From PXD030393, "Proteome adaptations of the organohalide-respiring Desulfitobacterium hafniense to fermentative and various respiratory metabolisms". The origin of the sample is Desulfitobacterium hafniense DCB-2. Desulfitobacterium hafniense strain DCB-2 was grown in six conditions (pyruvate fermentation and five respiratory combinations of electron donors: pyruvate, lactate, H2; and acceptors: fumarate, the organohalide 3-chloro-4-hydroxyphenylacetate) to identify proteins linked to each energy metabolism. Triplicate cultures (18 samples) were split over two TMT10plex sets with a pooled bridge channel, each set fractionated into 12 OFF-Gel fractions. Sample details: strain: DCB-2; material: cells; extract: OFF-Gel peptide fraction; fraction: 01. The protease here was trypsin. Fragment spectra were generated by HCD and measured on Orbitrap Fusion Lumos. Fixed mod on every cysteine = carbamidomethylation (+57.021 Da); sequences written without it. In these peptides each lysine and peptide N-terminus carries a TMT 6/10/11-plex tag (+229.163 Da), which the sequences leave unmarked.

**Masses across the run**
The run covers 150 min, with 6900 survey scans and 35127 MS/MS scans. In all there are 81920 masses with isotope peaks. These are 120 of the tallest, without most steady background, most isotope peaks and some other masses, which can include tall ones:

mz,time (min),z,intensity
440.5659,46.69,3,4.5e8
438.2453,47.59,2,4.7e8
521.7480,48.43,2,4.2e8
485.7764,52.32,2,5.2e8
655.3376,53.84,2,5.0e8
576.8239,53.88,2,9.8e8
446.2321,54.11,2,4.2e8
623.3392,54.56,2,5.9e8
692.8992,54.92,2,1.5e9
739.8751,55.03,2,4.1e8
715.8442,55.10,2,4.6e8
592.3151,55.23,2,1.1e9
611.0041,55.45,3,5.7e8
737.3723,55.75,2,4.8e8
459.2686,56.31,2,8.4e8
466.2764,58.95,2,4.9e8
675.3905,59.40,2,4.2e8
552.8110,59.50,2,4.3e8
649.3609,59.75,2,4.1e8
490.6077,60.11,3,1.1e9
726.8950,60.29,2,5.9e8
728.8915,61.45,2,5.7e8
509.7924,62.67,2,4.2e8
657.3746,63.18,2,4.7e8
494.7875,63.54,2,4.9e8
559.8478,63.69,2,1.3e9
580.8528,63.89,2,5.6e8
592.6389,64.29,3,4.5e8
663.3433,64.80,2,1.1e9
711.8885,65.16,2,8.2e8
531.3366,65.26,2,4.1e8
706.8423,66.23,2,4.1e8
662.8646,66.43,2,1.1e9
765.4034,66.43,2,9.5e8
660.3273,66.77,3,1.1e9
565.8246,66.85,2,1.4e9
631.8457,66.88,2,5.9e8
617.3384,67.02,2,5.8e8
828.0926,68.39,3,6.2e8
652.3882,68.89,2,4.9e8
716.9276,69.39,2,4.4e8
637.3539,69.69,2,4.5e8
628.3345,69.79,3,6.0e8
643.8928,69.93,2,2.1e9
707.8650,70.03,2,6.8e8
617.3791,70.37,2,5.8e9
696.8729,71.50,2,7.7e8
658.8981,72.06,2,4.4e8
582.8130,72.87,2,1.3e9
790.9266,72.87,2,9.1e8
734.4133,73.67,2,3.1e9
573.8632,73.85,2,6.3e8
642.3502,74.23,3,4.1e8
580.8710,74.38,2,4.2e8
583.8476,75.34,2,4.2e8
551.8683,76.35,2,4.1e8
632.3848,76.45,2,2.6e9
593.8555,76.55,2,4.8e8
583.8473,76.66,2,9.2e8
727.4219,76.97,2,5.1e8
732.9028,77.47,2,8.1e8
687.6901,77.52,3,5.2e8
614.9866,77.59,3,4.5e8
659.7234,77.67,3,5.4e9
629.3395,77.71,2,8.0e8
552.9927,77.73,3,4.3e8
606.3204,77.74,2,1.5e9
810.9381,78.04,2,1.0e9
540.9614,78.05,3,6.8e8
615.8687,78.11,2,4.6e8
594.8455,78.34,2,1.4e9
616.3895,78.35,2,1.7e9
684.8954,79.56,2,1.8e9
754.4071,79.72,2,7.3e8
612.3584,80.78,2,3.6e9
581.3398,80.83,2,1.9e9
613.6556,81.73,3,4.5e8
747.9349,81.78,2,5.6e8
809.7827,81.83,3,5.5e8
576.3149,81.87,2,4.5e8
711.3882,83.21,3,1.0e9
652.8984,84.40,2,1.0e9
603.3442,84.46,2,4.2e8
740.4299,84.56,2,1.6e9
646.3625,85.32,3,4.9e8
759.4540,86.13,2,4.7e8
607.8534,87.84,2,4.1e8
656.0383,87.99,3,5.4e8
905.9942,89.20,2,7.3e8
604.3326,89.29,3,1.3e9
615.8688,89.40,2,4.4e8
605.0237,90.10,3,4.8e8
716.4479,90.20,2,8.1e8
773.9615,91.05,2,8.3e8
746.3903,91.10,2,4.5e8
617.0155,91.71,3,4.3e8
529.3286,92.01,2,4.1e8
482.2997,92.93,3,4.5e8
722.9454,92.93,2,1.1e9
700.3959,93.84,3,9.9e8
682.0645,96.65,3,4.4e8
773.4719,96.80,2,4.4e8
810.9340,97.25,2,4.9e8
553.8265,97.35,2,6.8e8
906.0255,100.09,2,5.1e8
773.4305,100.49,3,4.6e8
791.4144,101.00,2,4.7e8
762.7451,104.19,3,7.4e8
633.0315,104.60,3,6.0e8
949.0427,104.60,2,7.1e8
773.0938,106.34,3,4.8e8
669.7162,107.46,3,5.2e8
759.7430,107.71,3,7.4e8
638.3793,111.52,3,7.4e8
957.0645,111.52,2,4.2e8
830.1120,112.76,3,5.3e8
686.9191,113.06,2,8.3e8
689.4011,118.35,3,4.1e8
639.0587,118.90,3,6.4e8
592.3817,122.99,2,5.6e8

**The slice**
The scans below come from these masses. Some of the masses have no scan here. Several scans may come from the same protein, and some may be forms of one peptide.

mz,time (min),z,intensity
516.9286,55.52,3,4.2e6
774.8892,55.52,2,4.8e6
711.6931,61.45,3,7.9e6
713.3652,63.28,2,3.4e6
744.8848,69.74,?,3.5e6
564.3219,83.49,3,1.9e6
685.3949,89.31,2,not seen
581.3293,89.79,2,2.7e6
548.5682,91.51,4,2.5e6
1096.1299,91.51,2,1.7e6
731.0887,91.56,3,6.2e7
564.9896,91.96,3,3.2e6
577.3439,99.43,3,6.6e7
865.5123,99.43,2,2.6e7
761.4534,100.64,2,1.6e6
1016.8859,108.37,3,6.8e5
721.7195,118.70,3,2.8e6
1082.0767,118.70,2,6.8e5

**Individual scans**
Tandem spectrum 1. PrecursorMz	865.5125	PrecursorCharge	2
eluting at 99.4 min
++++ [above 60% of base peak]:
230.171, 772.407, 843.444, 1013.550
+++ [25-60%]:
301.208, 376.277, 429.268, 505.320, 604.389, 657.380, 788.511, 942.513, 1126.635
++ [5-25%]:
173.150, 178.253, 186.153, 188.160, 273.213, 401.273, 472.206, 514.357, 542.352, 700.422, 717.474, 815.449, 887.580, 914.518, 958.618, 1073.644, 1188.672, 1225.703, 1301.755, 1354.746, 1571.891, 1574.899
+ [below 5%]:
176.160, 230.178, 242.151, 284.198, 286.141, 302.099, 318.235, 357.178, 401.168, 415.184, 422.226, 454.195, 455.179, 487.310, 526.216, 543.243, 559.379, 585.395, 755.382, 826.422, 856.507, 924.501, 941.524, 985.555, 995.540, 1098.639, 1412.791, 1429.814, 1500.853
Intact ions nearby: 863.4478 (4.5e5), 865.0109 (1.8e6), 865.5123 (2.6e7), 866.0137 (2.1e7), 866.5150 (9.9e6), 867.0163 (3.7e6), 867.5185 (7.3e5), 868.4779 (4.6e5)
Peptide call: AQLDDAVALVEK
ID confidence: very high, 99%
Source protein: Phage shock protein A, PspA (Dhaf_3317, B8G2I5)
Identified fragments: 230.171 = intact tag, 242.151 = QL internal, 273.213 = a1, 284.198 = VAL internal, 286.141 = DAV internal, 301.208 = b1, 302.099 = DDA internal, 357.178 = QLD internal, 376.277 = y1, 401.168 = DDAV internal, 401.273 = a2, 415.184 = LDDA internal, 429.268 = b2, 472.206 = QLDD internal, 487.310 = y2-H2O, 505.320 = y2, 514.357 = a3, 542.352 = b3, 604.389 = y3, 657.380 = b4, 717.474 = y4, 755.382 = b5-NH3, 772.407 = b5, 788.511 = y5, 815.449 = a6, 826.422 = b6-NH3, 843.444 = b6, 856.507 = p-H2O++, 887.580 = y6, 914.518 = a7, 924.501 = b7-H2O, 942.513 = b7, 958.618 = y7, 985.555 = a8, 995.540 = b8-H2O, 1013.550 = b8, 1073.644 = y8, 1098.639 = a9, 1126.635 = b9, 1188.672 = y9, 1225.703 = b10, 1301.755 = y10, 1354.746 = b11, 1412.791 = y11-NH3, 1429.814 = y11

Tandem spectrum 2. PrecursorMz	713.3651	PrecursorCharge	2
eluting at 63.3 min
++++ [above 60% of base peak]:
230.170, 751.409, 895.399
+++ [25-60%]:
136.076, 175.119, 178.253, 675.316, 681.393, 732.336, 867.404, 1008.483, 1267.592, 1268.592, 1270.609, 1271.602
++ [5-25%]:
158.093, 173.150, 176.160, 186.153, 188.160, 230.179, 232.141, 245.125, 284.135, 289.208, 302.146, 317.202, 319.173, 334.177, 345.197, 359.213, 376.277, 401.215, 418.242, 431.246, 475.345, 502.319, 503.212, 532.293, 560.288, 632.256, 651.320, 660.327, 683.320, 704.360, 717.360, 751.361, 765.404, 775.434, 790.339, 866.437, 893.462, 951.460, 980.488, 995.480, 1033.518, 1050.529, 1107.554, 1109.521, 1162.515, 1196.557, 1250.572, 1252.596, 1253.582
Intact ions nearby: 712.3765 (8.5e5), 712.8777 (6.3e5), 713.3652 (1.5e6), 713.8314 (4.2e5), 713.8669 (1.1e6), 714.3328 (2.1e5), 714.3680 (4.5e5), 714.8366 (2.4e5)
Peptide call: SNEDGYLVGSR
ID confidence: very high, 99%
Source protein: DNA polymerase III PolC-type (polC, B8FYI4)
Identified fragments: 136.076 = Y immonium, 158.093 = y1-NH3, 175.119 = y1, 230.170 = intact tag, 245.125 = y2-NH3, 289.208 = a1, 302.146 = y3-NH3, 317.202 = b1, 319.173 = y3, 334.177 = GYL internal, 401.215 = y4-NH3, 418.242 = y4, 431.246 = b2, 532.293 = a3, 560.288 = b3, 675.316 = b4, 704.360 = p-H2O++, 732.336 = b5, 751.409 = y7, 866.437 = y8, 867.404 = a6, 895.399 = b6, 980.488 = a7, 995.480 = y9, 1008.483 = b7, 1107.554 = b8, 1109.521 = y10

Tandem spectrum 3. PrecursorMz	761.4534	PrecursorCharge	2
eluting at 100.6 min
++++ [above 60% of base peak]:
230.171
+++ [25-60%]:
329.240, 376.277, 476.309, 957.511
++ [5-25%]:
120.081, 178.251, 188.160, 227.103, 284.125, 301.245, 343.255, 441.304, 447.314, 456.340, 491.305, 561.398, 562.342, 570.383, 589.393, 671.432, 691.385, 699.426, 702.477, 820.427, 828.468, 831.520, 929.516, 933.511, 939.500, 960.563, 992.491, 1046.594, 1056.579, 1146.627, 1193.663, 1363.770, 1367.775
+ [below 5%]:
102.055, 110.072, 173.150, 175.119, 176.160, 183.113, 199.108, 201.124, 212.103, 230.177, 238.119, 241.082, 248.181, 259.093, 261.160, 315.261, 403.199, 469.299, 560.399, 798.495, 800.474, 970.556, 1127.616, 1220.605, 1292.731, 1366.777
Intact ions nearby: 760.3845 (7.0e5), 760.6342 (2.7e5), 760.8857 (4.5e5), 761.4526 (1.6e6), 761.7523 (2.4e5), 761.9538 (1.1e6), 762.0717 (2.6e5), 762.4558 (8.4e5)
Peptide call: VFILEEADK
ID confidence: very high, 99%
Source protein: DNA-directed DNA polymerase (Dhaf_0061, B8FY25)
Identified fragments: 102.055 = E immonium, 120.081 = F immonium, 230.171 = intact tag, 301.245 = a1, 329.240 = b1, 376.277 = y1, 476.309 = b2, 491.305 = y2, 561.398 = a3, 562.342 = y3, 589.393 = b3, 691.385 = y4, 702.477 = b4, 820.427 = y5, 831.520 = b5, 933.511 = y6, 960.563 = b6, 1046.594 = y7, 1146.627 = b8, 1193.663 = y8

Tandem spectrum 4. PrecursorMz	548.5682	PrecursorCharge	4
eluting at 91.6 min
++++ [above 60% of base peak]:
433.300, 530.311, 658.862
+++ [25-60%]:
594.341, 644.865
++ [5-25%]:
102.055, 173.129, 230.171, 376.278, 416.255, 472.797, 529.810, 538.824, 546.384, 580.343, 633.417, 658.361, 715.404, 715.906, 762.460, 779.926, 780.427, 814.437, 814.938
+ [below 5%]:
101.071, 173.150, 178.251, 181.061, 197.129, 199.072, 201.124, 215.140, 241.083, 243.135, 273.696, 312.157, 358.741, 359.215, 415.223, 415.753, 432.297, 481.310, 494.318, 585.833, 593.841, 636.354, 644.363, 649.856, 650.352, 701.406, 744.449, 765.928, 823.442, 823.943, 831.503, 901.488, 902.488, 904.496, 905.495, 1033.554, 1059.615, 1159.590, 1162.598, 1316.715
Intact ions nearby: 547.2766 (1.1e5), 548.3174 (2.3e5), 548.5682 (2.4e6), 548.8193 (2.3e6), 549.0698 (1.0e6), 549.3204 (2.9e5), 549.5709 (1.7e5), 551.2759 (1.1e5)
Peptide call: EKDLDQELESLGK
ID confidence: very high, 99%
Source protein: Phage shock protein A, PspA (Dhaf_3317, B8G2I5)
Identified fragments: 101.071 = Q immonium, 102.055 = E immonium, 173.129 = SL-CO internal, 201.124 = SL internal, 215.140 = EL-CO internal, 230.171 = intact tag, 243.135 = EL internal, 273.696 = y3++, 358.741 = b2++, 359.215 = b1, 376.278 = y1, 416.255 = b3++, 433.300 = y2, 472.797 = b4++, 530.311 = b5++, 546.384 = y3, 585.833 = b6-NH3++, 594.341 = b6++, 633.417 = y4, 649.856 = b7-H2O++, 650.352 = b7-NH3++, 658.862 = b7++, 701.406 = KDLD internal, 715.404 = b8++, 715.906 = b8++ isotope, 744.449 = y5-H2O, 762.460 = y5, 779.926 = b9++, 780.427 = b9++ isotope, 814.437 = b10-H2O++, 814.938 = b10-H2O++ isotope, 823.442 = b10++, 823.943 = b10++ isotope, 831.503 = b3, 1059.615 = b5, 1316.715 = b7

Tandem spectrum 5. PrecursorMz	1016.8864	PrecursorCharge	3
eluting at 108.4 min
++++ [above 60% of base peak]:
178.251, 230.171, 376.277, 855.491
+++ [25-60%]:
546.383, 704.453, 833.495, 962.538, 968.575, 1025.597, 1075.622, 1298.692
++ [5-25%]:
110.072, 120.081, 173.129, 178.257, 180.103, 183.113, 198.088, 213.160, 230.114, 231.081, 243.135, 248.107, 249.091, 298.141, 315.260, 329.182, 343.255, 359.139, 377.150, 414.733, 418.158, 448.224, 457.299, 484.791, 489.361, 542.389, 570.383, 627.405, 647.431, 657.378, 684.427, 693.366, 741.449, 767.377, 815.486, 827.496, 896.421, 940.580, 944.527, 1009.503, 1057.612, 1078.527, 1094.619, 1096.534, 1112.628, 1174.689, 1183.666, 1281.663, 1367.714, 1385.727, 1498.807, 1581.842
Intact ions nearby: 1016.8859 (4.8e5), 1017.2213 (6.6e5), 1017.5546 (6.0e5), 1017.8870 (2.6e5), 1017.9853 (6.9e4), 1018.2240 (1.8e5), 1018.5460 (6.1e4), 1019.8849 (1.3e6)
Peptide call: LNLGGGNIGSADSIM(+15.99)TQVLEEGTGIK
ID confidence: very high, 99%
Source protein: Uncharacterized protein (Dhaf_2078, B8FRX7)
Identified fragments: 213.160 = VL internal, 230.114 = TQ internal, 230.171 = intact tag, 231.081 = M(+15.99)T-H2O internal, 243.135 = LE internal, 249.091 = M(+15.99)T internal, 315.260 = a1, 329.182 = TQV internal, 343.255 = b1, 359.139 = M(+15.99)TQ-H2O internal, 376.277 = y1, 377.150 = M(+15.99)TQ internal, 457.299 = b2, 489.361 = y2, 542.389 = a3, 546.383 = y3, 570.383 = b3, 627.405 = b4, 647.431 = y4, 684.427 = b5, 704.453 = y5, 741.449 = b6, 815.486 = y6-H2O, 827.496 = a7, 833.495 = y6, 855.491 = b7, 940.580 = a8, 944.527 = y7-H2O, 962.538 = y7, 968.575 = b8, 1025.597 = b9, 1057.612 = y8-H2O, 1075.622 = y8, 1094.619 = b10-H2O, 1112.628 = b10, 1174.689 = y9, 1183.666 = b11, 1281.663 = b12-NH3, 1298.692 = b12, 1367.714 = b13-H2O, 1385.727 = b13, 1498.807 = b14, 1581.842 = b15-CH4SO

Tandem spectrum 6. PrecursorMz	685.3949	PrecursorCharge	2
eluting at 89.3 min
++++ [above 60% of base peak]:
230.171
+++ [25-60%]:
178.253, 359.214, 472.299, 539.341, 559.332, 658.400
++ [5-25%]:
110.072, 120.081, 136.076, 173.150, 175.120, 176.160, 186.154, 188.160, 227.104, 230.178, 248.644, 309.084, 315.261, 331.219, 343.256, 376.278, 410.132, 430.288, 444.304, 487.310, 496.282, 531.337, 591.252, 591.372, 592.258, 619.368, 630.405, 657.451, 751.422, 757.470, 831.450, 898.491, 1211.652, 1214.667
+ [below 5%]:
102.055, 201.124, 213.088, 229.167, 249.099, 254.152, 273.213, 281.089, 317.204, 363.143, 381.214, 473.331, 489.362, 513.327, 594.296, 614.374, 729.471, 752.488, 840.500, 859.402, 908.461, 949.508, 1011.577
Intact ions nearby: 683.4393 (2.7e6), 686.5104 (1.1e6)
Peptide call: ELFPDYK
ID confidence: high, 95%
Source protein: DNA polymerase III PolC-type (polC, B8FYI4)
Identified fragments: 102.055 = E immonium, 120.081 = F immonium, 136.076 = Y immonium, 230.171 = intact tag, 331.219 = a1, 359.214 = b1, 376.278 = y1, 444.304 = a2, 472.299 = b2, 539.341 = y2, 591.372 = a3, 619.368 = b3, 751.422 = y4, 831.450 = b5, 898.491 = y5, 1011.577 = y6

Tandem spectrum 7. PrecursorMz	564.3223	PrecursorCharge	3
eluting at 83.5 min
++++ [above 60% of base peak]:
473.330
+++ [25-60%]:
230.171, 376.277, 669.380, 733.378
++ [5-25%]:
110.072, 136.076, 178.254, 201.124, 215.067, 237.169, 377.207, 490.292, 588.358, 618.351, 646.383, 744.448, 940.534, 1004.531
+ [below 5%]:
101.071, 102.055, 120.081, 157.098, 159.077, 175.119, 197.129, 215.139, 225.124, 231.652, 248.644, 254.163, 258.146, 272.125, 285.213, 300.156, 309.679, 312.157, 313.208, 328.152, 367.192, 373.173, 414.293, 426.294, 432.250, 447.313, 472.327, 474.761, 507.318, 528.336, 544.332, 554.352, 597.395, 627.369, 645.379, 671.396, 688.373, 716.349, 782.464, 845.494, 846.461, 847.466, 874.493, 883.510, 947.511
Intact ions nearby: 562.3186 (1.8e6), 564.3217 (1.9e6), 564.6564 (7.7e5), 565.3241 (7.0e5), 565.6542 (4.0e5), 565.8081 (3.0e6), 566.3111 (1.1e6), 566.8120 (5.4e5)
Peptide call: M(+15.99)LQDITGVDPK
ID confidence: very high, 99%
Source protein: DNA polymerase III PolC-type (polC, B8FYI4)
Identified fragments: 101.071 = Q immonium, 157.098 = GV internal, 159.077 = TG internal, 197.129 = IT-H2O internal, 215.139 = IT internal, 230.171 = intact tag, 237.169 = y2++, 258.146 = TGV internal, 272.125 = GVD internal, 312.157 = VDP internal, 373.173 = TGVD internal, 376.277 = y1, 377.207 = b1, 426.294 = b2-CH4SO, 473.330 = y2, 490.292 = b2, 554.352 = b3-CH4SO, 588.358 = y3, 618.351 = b3, 669.380 = b4-CH4SO, 716.349 = b4-NH3, 733.378 = b4, 744.448 = y5, 782.464 = b5-CH4SO, 845.494 = y6, 846.461 = b5, 883.510 = b6-CH4SO, 940.534 = b7-CH4SO, 947.511 = b6, 1004.531 = b7

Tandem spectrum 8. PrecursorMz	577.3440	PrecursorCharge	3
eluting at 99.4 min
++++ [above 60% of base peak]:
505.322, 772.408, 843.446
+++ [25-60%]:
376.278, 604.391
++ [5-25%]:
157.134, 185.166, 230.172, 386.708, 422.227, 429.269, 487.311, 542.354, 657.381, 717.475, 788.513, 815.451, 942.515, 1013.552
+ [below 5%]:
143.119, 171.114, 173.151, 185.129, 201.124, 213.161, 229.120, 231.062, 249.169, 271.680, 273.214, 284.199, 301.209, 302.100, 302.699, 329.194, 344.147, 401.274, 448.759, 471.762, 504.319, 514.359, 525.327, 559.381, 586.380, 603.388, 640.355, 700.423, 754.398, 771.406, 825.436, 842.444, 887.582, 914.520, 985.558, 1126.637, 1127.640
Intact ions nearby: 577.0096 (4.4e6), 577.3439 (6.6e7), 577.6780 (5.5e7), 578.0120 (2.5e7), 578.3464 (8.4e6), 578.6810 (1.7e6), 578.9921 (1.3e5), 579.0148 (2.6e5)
The same neutral mass as scan 1, in a different charge state and at about the same time. Recurring here: that scan's b8, b9, y1, y2, y3, y4, y5 and y6.
Peptide call: AQLDDAVALVEK
ID confidence: very high, 99%
Source protein: Phage shock protein A, PspA (Dhaf_3317, B8G2I5)
Identified fragments: 143.119 = AV-CO internal, 157.134 = AL-CO internal, 171.114 = AV internal, 185.129 = AL internal, 185.166 = LV-CO internal, 201.124 = LD-CO internal, 213.161 = LV internal, 229.120 = LD internal, 230.172 = intact tag, 231.062 = DD internal, 273.214 = a1, 284.199 = VAL internal, 301.209 = b1, 302.100 = DDA internal, 302.699 = y3++, 344.147 = LDD internal, 376.278 = y1, 401.274 = a2, 429.269 = b2, 487.311 = y2-H2O, 505.322 = y2, 514.359 = a3, 525.327 = b3-NH3, 542.354 = b3, 586.380 = y3-H2O, 604.391 = y3, 640.355 = b4-NH3, 657.381 = b4, 717.475 = y4, 754.398 = b5-H2O, 772.408 = b5, 788.513 = y5, 815.451 = a6, 825.436 = b6-H2O, 843.446 = b6, 887.582 = y6, 914.520 = a7, 942.515 = b7, 985.558 = a8, 1013.552 = b8, 1126.637 = b9, 1127.640 = b9 isotope

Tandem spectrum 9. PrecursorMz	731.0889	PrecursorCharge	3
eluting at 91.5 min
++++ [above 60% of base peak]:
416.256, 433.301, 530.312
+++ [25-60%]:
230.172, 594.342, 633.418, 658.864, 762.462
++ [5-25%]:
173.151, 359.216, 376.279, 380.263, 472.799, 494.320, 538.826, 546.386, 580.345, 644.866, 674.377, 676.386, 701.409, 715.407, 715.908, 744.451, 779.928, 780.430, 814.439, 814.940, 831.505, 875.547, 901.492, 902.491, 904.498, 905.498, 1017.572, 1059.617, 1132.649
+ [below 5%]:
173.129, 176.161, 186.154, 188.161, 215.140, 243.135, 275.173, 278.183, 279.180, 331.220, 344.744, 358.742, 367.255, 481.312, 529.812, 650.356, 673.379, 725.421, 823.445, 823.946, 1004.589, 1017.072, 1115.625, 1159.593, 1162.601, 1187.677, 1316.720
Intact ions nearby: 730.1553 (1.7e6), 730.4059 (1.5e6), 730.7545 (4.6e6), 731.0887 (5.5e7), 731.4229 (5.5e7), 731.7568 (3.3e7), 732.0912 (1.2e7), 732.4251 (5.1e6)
The same neutral mass as scan 4, in a different charge state and at about the same time. Shared peaks include scan 4's b8++, b9++, b10++, y1, y2, y3, y4 and y5.
Peptide call: EKDLDQELESLGK
ID confidence: very high, 99%
Source protein: Phage shock protein A, PspA (Dhaf_3317, B8G2I5)
Identified fragments: 215.140 = EL-CO internal, 230.172 = intact tag, 243.135 = EL internal, 331.220 = a1, 358.742 = b2++, 359.216 = b1, 376.279 = y1, 416.256 = b3++, 433.301 = y2, 472.799 = b4++, 530.312 = b5++, 546.386 = y3, 594.342 = b6++, 633.418 = y4, 650.356 = b7-NH3++, 658.864 = b7++, 701.409 = KDLD internal, 715.407 = b8++, 715.908 = b8++ isotope, 725.421 = p-NH3+++, 744.451 = y5-H2O, 762.462 = y5, 779.928 = b9++, 780.430 = b9++ isotope, 814.439 = b10-H2O++, 814.940 = b10-H2O++ isotope, 823.445 = b10++, 823.946 = b10++ isotope, 831.505 = b3, 875.547 = y6, 1004.589 = y7, 1059.617 = b5, 1115.625 = y8-NH3, 1132.649 = y8, 1187.677 = b6, 1316.720 = b7

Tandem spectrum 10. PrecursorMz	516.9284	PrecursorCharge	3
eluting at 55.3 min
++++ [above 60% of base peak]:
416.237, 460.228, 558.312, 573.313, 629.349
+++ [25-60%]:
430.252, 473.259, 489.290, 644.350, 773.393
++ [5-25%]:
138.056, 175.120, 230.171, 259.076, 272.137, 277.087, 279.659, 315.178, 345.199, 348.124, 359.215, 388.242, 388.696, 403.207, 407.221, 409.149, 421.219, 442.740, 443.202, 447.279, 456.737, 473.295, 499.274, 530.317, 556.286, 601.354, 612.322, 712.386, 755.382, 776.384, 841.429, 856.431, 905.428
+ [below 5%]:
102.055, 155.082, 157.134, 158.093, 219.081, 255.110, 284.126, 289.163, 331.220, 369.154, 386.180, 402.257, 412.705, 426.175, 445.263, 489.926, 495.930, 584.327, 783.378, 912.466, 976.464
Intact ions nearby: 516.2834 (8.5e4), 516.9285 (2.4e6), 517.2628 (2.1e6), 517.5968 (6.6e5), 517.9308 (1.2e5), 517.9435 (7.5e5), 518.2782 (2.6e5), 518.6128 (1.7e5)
Peptide call: EAQAM(+15.99)EALGNNR
ID confidence: very high, 99%
Source protein: Phage shock protein A, PspA (Dhaf_3317, B8G2I5)
Identified fragments: 102.055 = E immonium, 158.093 = y1-NH3, 175.120 = y1, 219.081 = AM(+15.99) internal, 230.171 = intact tag, 259.076 = M(+15.99)E-H2O internal, 272.137 = y2-NH3, 277.087 = M(+15.99)E internal, 289.163 = y2, 331.220 = a1, 348.124 = AM(+15.99)E internal, 359.215 = b1, 386.180 = y3-NH3, 402.257 = a2, 403.207 = y3, 430.252 = b2, 443.202 = y4-NH3, 460.228 = y4, 530.317 = a3, 556.286 = y5-NH3, 558.312 = b3, 573.313 = y5, 601.354 = a4, 612.322 = b4-NH3, 629.349 = b4, 644.350 = y6, 712.386 = b5-CH4SO, 755.382 = y7-H2O, 773.393 = y7, 776.384 = b5, 841.429 = b6-CH4SO, 856.431 = y8-CH4SO, 905.428 = b6, 912.466 = b7-CH4SO, 976.464 = b7

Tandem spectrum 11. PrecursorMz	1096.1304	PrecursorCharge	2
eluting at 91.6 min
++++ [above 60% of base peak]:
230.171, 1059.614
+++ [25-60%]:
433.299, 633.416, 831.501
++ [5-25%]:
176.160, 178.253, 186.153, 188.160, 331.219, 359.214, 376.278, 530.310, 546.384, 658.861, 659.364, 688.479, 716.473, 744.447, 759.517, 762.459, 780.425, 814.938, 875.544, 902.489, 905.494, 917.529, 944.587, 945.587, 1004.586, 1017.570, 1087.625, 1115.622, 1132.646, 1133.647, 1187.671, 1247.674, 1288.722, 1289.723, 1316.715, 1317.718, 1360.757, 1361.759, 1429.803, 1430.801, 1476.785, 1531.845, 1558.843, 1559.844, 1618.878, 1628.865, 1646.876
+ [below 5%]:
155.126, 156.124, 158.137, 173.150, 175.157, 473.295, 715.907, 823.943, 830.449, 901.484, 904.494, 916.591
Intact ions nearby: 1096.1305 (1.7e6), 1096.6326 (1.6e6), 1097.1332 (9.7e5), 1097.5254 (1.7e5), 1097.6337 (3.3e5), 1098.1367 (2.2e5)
The same neutral mass as scan 9, in a different charge state and at about the same time. The peaks in common include scan 9's y1, y2, y3, y4, y5, y6, y7 and y8.
Peptide call: EKDLDQELESLGK
ID confidence: very high, 99%
Source protein: Phage shock protein A, PspA (Dhaf_3317, B8G2I5)
Identified fragments: 230.171 = intact tag, 331.219 = a1, 359.214 = b1, 376.278 = y1, 433.299 = y2, 473.295 = KD internal, 546.384 = y3, 633.416 = y4, 658.861 = b7++, 659.364 = b7++ isotope, 688.479 = a2, 716.473 = b2, 744.447 = y5-H2O, 762.459 = y5, 831.501 = b3, 875.544 = y6, 916.591 = a4, 944.587 = b4, 945.587 = b4 isotope, 1004.586 = y7, 1059.614 = b5, 1087.625 = p-NH3++, 1115.622 = y8-NH3, 1132.646 = y8, 1187.671 = b6, 1247.674 = y9, 1288.722 = a7, 1289.723 = a7 isotope, 1316.715 = b7, 1317.718 = b7 isotope, 1360.757 = y10, 1361.759 = y10 isotope, 1429.803 = b8, 1558.843 = b9, 1559.844 = b9 isotope

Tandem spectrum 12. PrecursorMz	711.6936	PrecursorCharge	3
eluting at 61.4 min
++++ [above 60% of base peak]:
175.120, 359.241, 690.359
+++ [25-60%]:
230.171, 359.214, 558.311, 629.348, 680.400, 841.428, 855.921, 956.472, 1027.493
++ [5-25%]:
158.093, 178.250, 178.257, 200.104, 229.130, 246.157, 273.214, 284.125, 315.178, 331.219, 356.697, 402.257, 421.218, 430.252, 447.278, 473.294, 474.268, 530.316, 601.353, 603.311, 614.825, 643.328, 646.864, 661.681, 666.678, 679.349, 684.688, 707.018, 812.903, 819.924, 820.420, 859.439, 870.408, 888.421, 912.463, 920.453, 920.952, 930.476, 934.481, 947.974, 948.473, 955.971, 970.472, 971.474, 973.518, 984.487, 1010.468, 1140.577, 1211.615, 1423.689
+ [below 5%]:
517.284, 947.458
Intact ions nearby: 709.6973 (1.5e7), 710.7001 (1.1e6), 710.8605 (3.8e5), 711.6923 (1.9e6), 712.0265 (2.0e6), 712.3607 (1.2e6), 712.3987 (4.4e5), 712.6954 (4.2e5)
Against scan 10, this peptide measures about 584.30 Da heavier. The peaks in common include that scan's b1, b2, b3, b4 and y1.
Peptide call: EAQAM(+15.99)EALGNNREDLAR
ID confidence: very high, 99%
Source protein: Phage shock protein A, PspA (Dhaf_3317, B8G2I5)
Identified fragments: 158.093 = y1-NH3, 175.120 = y1, 200.104 = AQ internal, 229.130 = y2-NH3, 230.171 = intact tag, 246.157 = y2, 331.219 = a1, 359.214 = b1, 359.241 = y3, 402.257 = a2, 430.252 = b2, 474.268 = y4, 530.316 = a3, 558.311 = b3, 601.353 = a4, 603.311 = y5, 614.825 = y11++, 629.348 = b4, 679.349 = y12++, 690.359 = p-CH4SO+++, 841.428 = b6-CH4SO, 912.463 = b7-CH4SO, 970.472 = y8-NH3, 971.474 = b16-NH3++, 1027.493 = y9-NH3, 1140.577 = y10-NH3, 1211.615 = y11-NH3

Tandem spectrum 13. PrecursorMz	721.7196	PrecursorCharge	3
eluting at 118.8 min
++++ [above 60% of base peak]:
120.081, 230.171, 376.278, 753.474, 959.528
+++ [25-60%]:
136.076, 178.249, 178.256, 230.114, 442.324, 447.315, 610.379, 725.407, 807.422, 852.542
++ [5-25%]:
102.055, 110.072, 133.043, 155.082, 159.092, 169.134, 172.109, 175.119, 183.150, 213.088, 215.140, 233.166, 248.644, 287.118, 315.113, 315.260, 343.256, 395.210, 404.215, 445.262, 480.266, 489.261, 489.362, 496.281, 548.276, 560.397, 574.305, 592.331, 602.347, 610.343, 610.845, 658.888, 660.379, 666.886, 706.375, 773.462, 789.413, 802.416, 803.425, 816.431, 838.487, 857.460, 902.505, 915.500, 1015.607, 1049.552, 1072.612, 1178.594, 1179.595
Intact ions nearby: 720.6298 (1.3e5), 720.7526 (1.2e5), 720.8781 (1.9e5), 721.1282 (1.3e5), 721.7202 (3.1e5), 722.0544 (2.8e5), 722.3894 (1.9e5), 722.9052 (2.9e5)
Peptide call: SQFNTIEEFIDYAK
ID confidence: very high, 99%
Source protein: Uncharacterized protein (Dhaf_2078, B8FRX7)
Identified fragments: 102.055 = E immonium, 120.081 = F immonium, 136.076 = Y immonium, 230.171 = intact tag, 376.278 = y1, 445.262 = b2, 447.315 = y2, 592.331 = b3, 610.379 = y3, 706.375 = b4, 725.407 = y4, 789.413 = b5-H2O, 807.422 = b5, 838.487 = y5, 902.505 = b6-H2O, 1049.552 = b7, 1178.594 = b8, 1179.595 = b8 isotope

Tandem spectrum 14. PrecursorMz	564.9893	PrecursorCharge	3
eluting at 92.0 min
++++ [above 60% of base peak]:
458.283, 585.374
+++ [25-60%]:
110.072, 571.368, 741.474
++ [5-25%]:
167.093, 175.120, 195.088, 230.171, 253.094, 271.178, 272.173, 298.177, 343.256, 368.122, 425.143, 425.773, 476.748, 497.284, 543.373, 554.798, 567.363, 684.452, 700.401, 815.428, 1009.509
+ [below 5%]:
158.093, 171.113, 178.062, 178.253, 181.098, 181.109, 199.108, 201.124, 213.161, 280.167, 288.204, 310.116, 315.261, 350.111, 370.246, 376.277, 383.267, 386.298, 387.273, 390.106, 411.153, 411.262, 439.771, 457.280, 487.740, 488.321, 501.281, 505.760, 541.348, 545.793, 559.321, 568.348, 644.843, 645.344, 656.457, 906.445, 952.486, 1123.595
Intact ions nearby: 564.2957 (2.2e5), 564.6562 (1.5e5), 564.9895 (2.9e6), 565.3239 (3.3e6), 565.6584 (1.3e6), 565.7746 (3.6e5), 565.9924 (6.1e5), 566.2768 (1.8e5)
Peptide call: LDILGHDDPTVIR
ID confidence: very high, 99%
Source protein: DNA polymerase III PolC-type (polC, B8FYI4)
Identified fragments: 110.072 = H immonium, 158.093 = y1-NH3, 167.093 = GH-CO internal, 171.113 = LG internal, 175.120 = y1, 181.098 = PT-H2O internal, 195.088 = GH internal, 199.108 = PT internal, 201.124 = TV internal, 213.161 = VI internal, 230.171 = intact tag, 253.094 = HD internal, 271.178 = y2-NH3, 280.167 = PTV-H2O internal, 288.204 = y2, 298.177 = PTV internal, 310.116 = GHD internal, 315.261 = a1, 343.256 = b1, 368.122 = HDD internal, 370.246 = y3-NH3, 387.273 = y3, 411.262 = PTVI internal, 425.143 = GHDD internal, 439.771 = b6++, 458.283 = b2, 476.748 = y8++, 488.321 = y4, 497.284 = b7++, 543.373 = a3, 545.793 = b8-H2O++, 554.798 = b8++, 567.363 = y5-H2O, 568.348 = y5-NH3, 571.368 = b3, 585.374 = y5, 644.843 = b10-H2O++, 656.457 = a4, 684.452 = b4, 700.401 = y6, 741.474 = b5, 815.428 = y7, 952.486 = y8, 1009.509 = y9

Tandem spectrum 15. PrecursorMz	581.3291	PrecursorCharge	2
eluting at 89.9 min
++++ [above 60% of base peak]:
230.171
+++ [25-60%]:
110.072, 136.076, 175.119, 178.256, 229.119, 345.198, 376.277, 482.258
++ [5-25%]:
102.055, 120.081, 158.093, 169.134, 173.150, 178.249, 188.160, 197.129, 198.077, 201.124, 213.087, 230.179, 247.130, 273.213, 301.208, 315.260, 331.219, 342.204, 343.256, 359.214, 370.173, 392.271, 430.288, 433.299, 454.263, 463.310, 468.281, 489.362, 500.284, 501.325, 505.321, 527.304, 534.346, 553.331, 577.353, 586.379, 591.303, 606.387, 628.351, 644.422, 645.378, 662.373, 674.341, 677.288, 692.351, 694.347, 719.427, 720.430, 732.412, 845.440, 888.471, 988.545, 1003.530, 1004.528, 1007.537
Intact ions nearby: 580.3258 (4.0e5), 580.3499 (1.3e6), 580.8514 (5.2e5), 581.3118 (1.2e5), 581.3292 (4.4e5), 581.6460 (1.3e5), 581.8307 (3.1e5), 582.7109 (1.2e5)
Peptide call: IGFDLPDR
ID confidence: high, 90%
Source protein: DNA polymerase III PolC-type (polC, B8FYI4)
Identified fragments: 120.081 = F immonium, 158.093 = y1-NH3, 175.119 = y1, 230.171 = intact tag, 315.260 = a1, 343.256 = b1, 370.173 = y3-NH3, 500.284 = y4, 662.373 = b4

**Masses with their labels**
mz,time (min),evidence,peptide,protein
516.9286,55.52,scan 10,EAQAM(+15.99)EALGNNR,"Phage shock protein A, PspA (B8G2I5)"
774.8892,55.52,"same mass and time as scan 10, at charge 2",EAQAM(+15.99)EALGNNR,"Phage shock protein A, PspA (B8G2I5)"
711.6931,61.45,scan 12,EAQAM(+15.99)EALGNNREDLAR,"Phage shock protein A, PspA (B8G2I5)"
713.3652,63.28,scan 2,SNEDGYLVGSR,polC
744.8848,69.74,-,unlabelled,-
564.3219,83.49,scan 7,M(+15.99)LQDITGVDPK,polC
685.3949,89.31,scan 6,ELFPDYK,polC
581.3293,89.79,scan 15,IGFDLPDR,polC
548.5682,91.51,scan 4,EKDLDQELESLGK,"Phage shock protein A, PspA (B8G2I5)"
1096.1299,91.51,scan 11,EKDLDQELESLGK,"Phage shock protein A, PspA (B8G2I5)"
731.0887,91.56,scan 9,EKDLDQELESLGK,"Phage shock protein A, PspA (B8G2I5)"
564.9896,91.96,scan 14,LDILGHDDPTVIR,polC
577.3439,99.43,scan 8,AQLDDAVALVEK,"Phage shock protein A, PspA (B8G2I5)"
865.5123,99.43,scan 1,AQLDDAVALVEK,"Phage shock protein A, PspA (B8G2I5)"
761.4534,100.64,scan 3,VFILEEADK,DNA-directed DNA polymerase (B8FY25)
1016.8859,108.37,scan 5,LNLGGGNIGSADSIM(+15.99)TQVLEEGTGIK,Uncharacterized protein (B8FRX7)
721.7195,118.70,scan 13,SQFNTIEEFIDYAK,Uncharacterized protein (B8FRX7)
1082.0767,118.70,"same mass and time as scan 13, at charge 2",SQFNTIEEFIDYAK,Uncharacterized protein (B8FRX7)

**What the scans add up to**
- Scans 1, 4, 8, 9, 10, 11 and 12: 4 peptides of Phage shock protein A, PspA (Dhaf_3317, B8G2I5). These scans cover residues 59-70, 72-88 and 190-202 of its 222 residues.
- Scans 2, 6, 7, 14 and 15: 5 peptides of DNA polymerase III PolC-type (polC, B8FYI4). These scans cover residues 541-547, 879-889, 930-937 and 1092-1115 of its 1447 residues.
- Scans 5 and 13: 2 peptides of Uncharacterized protein (Dhaf_2078, B8FRX7). These scans cover residues 152-165 and 171-196 of its 341 residues.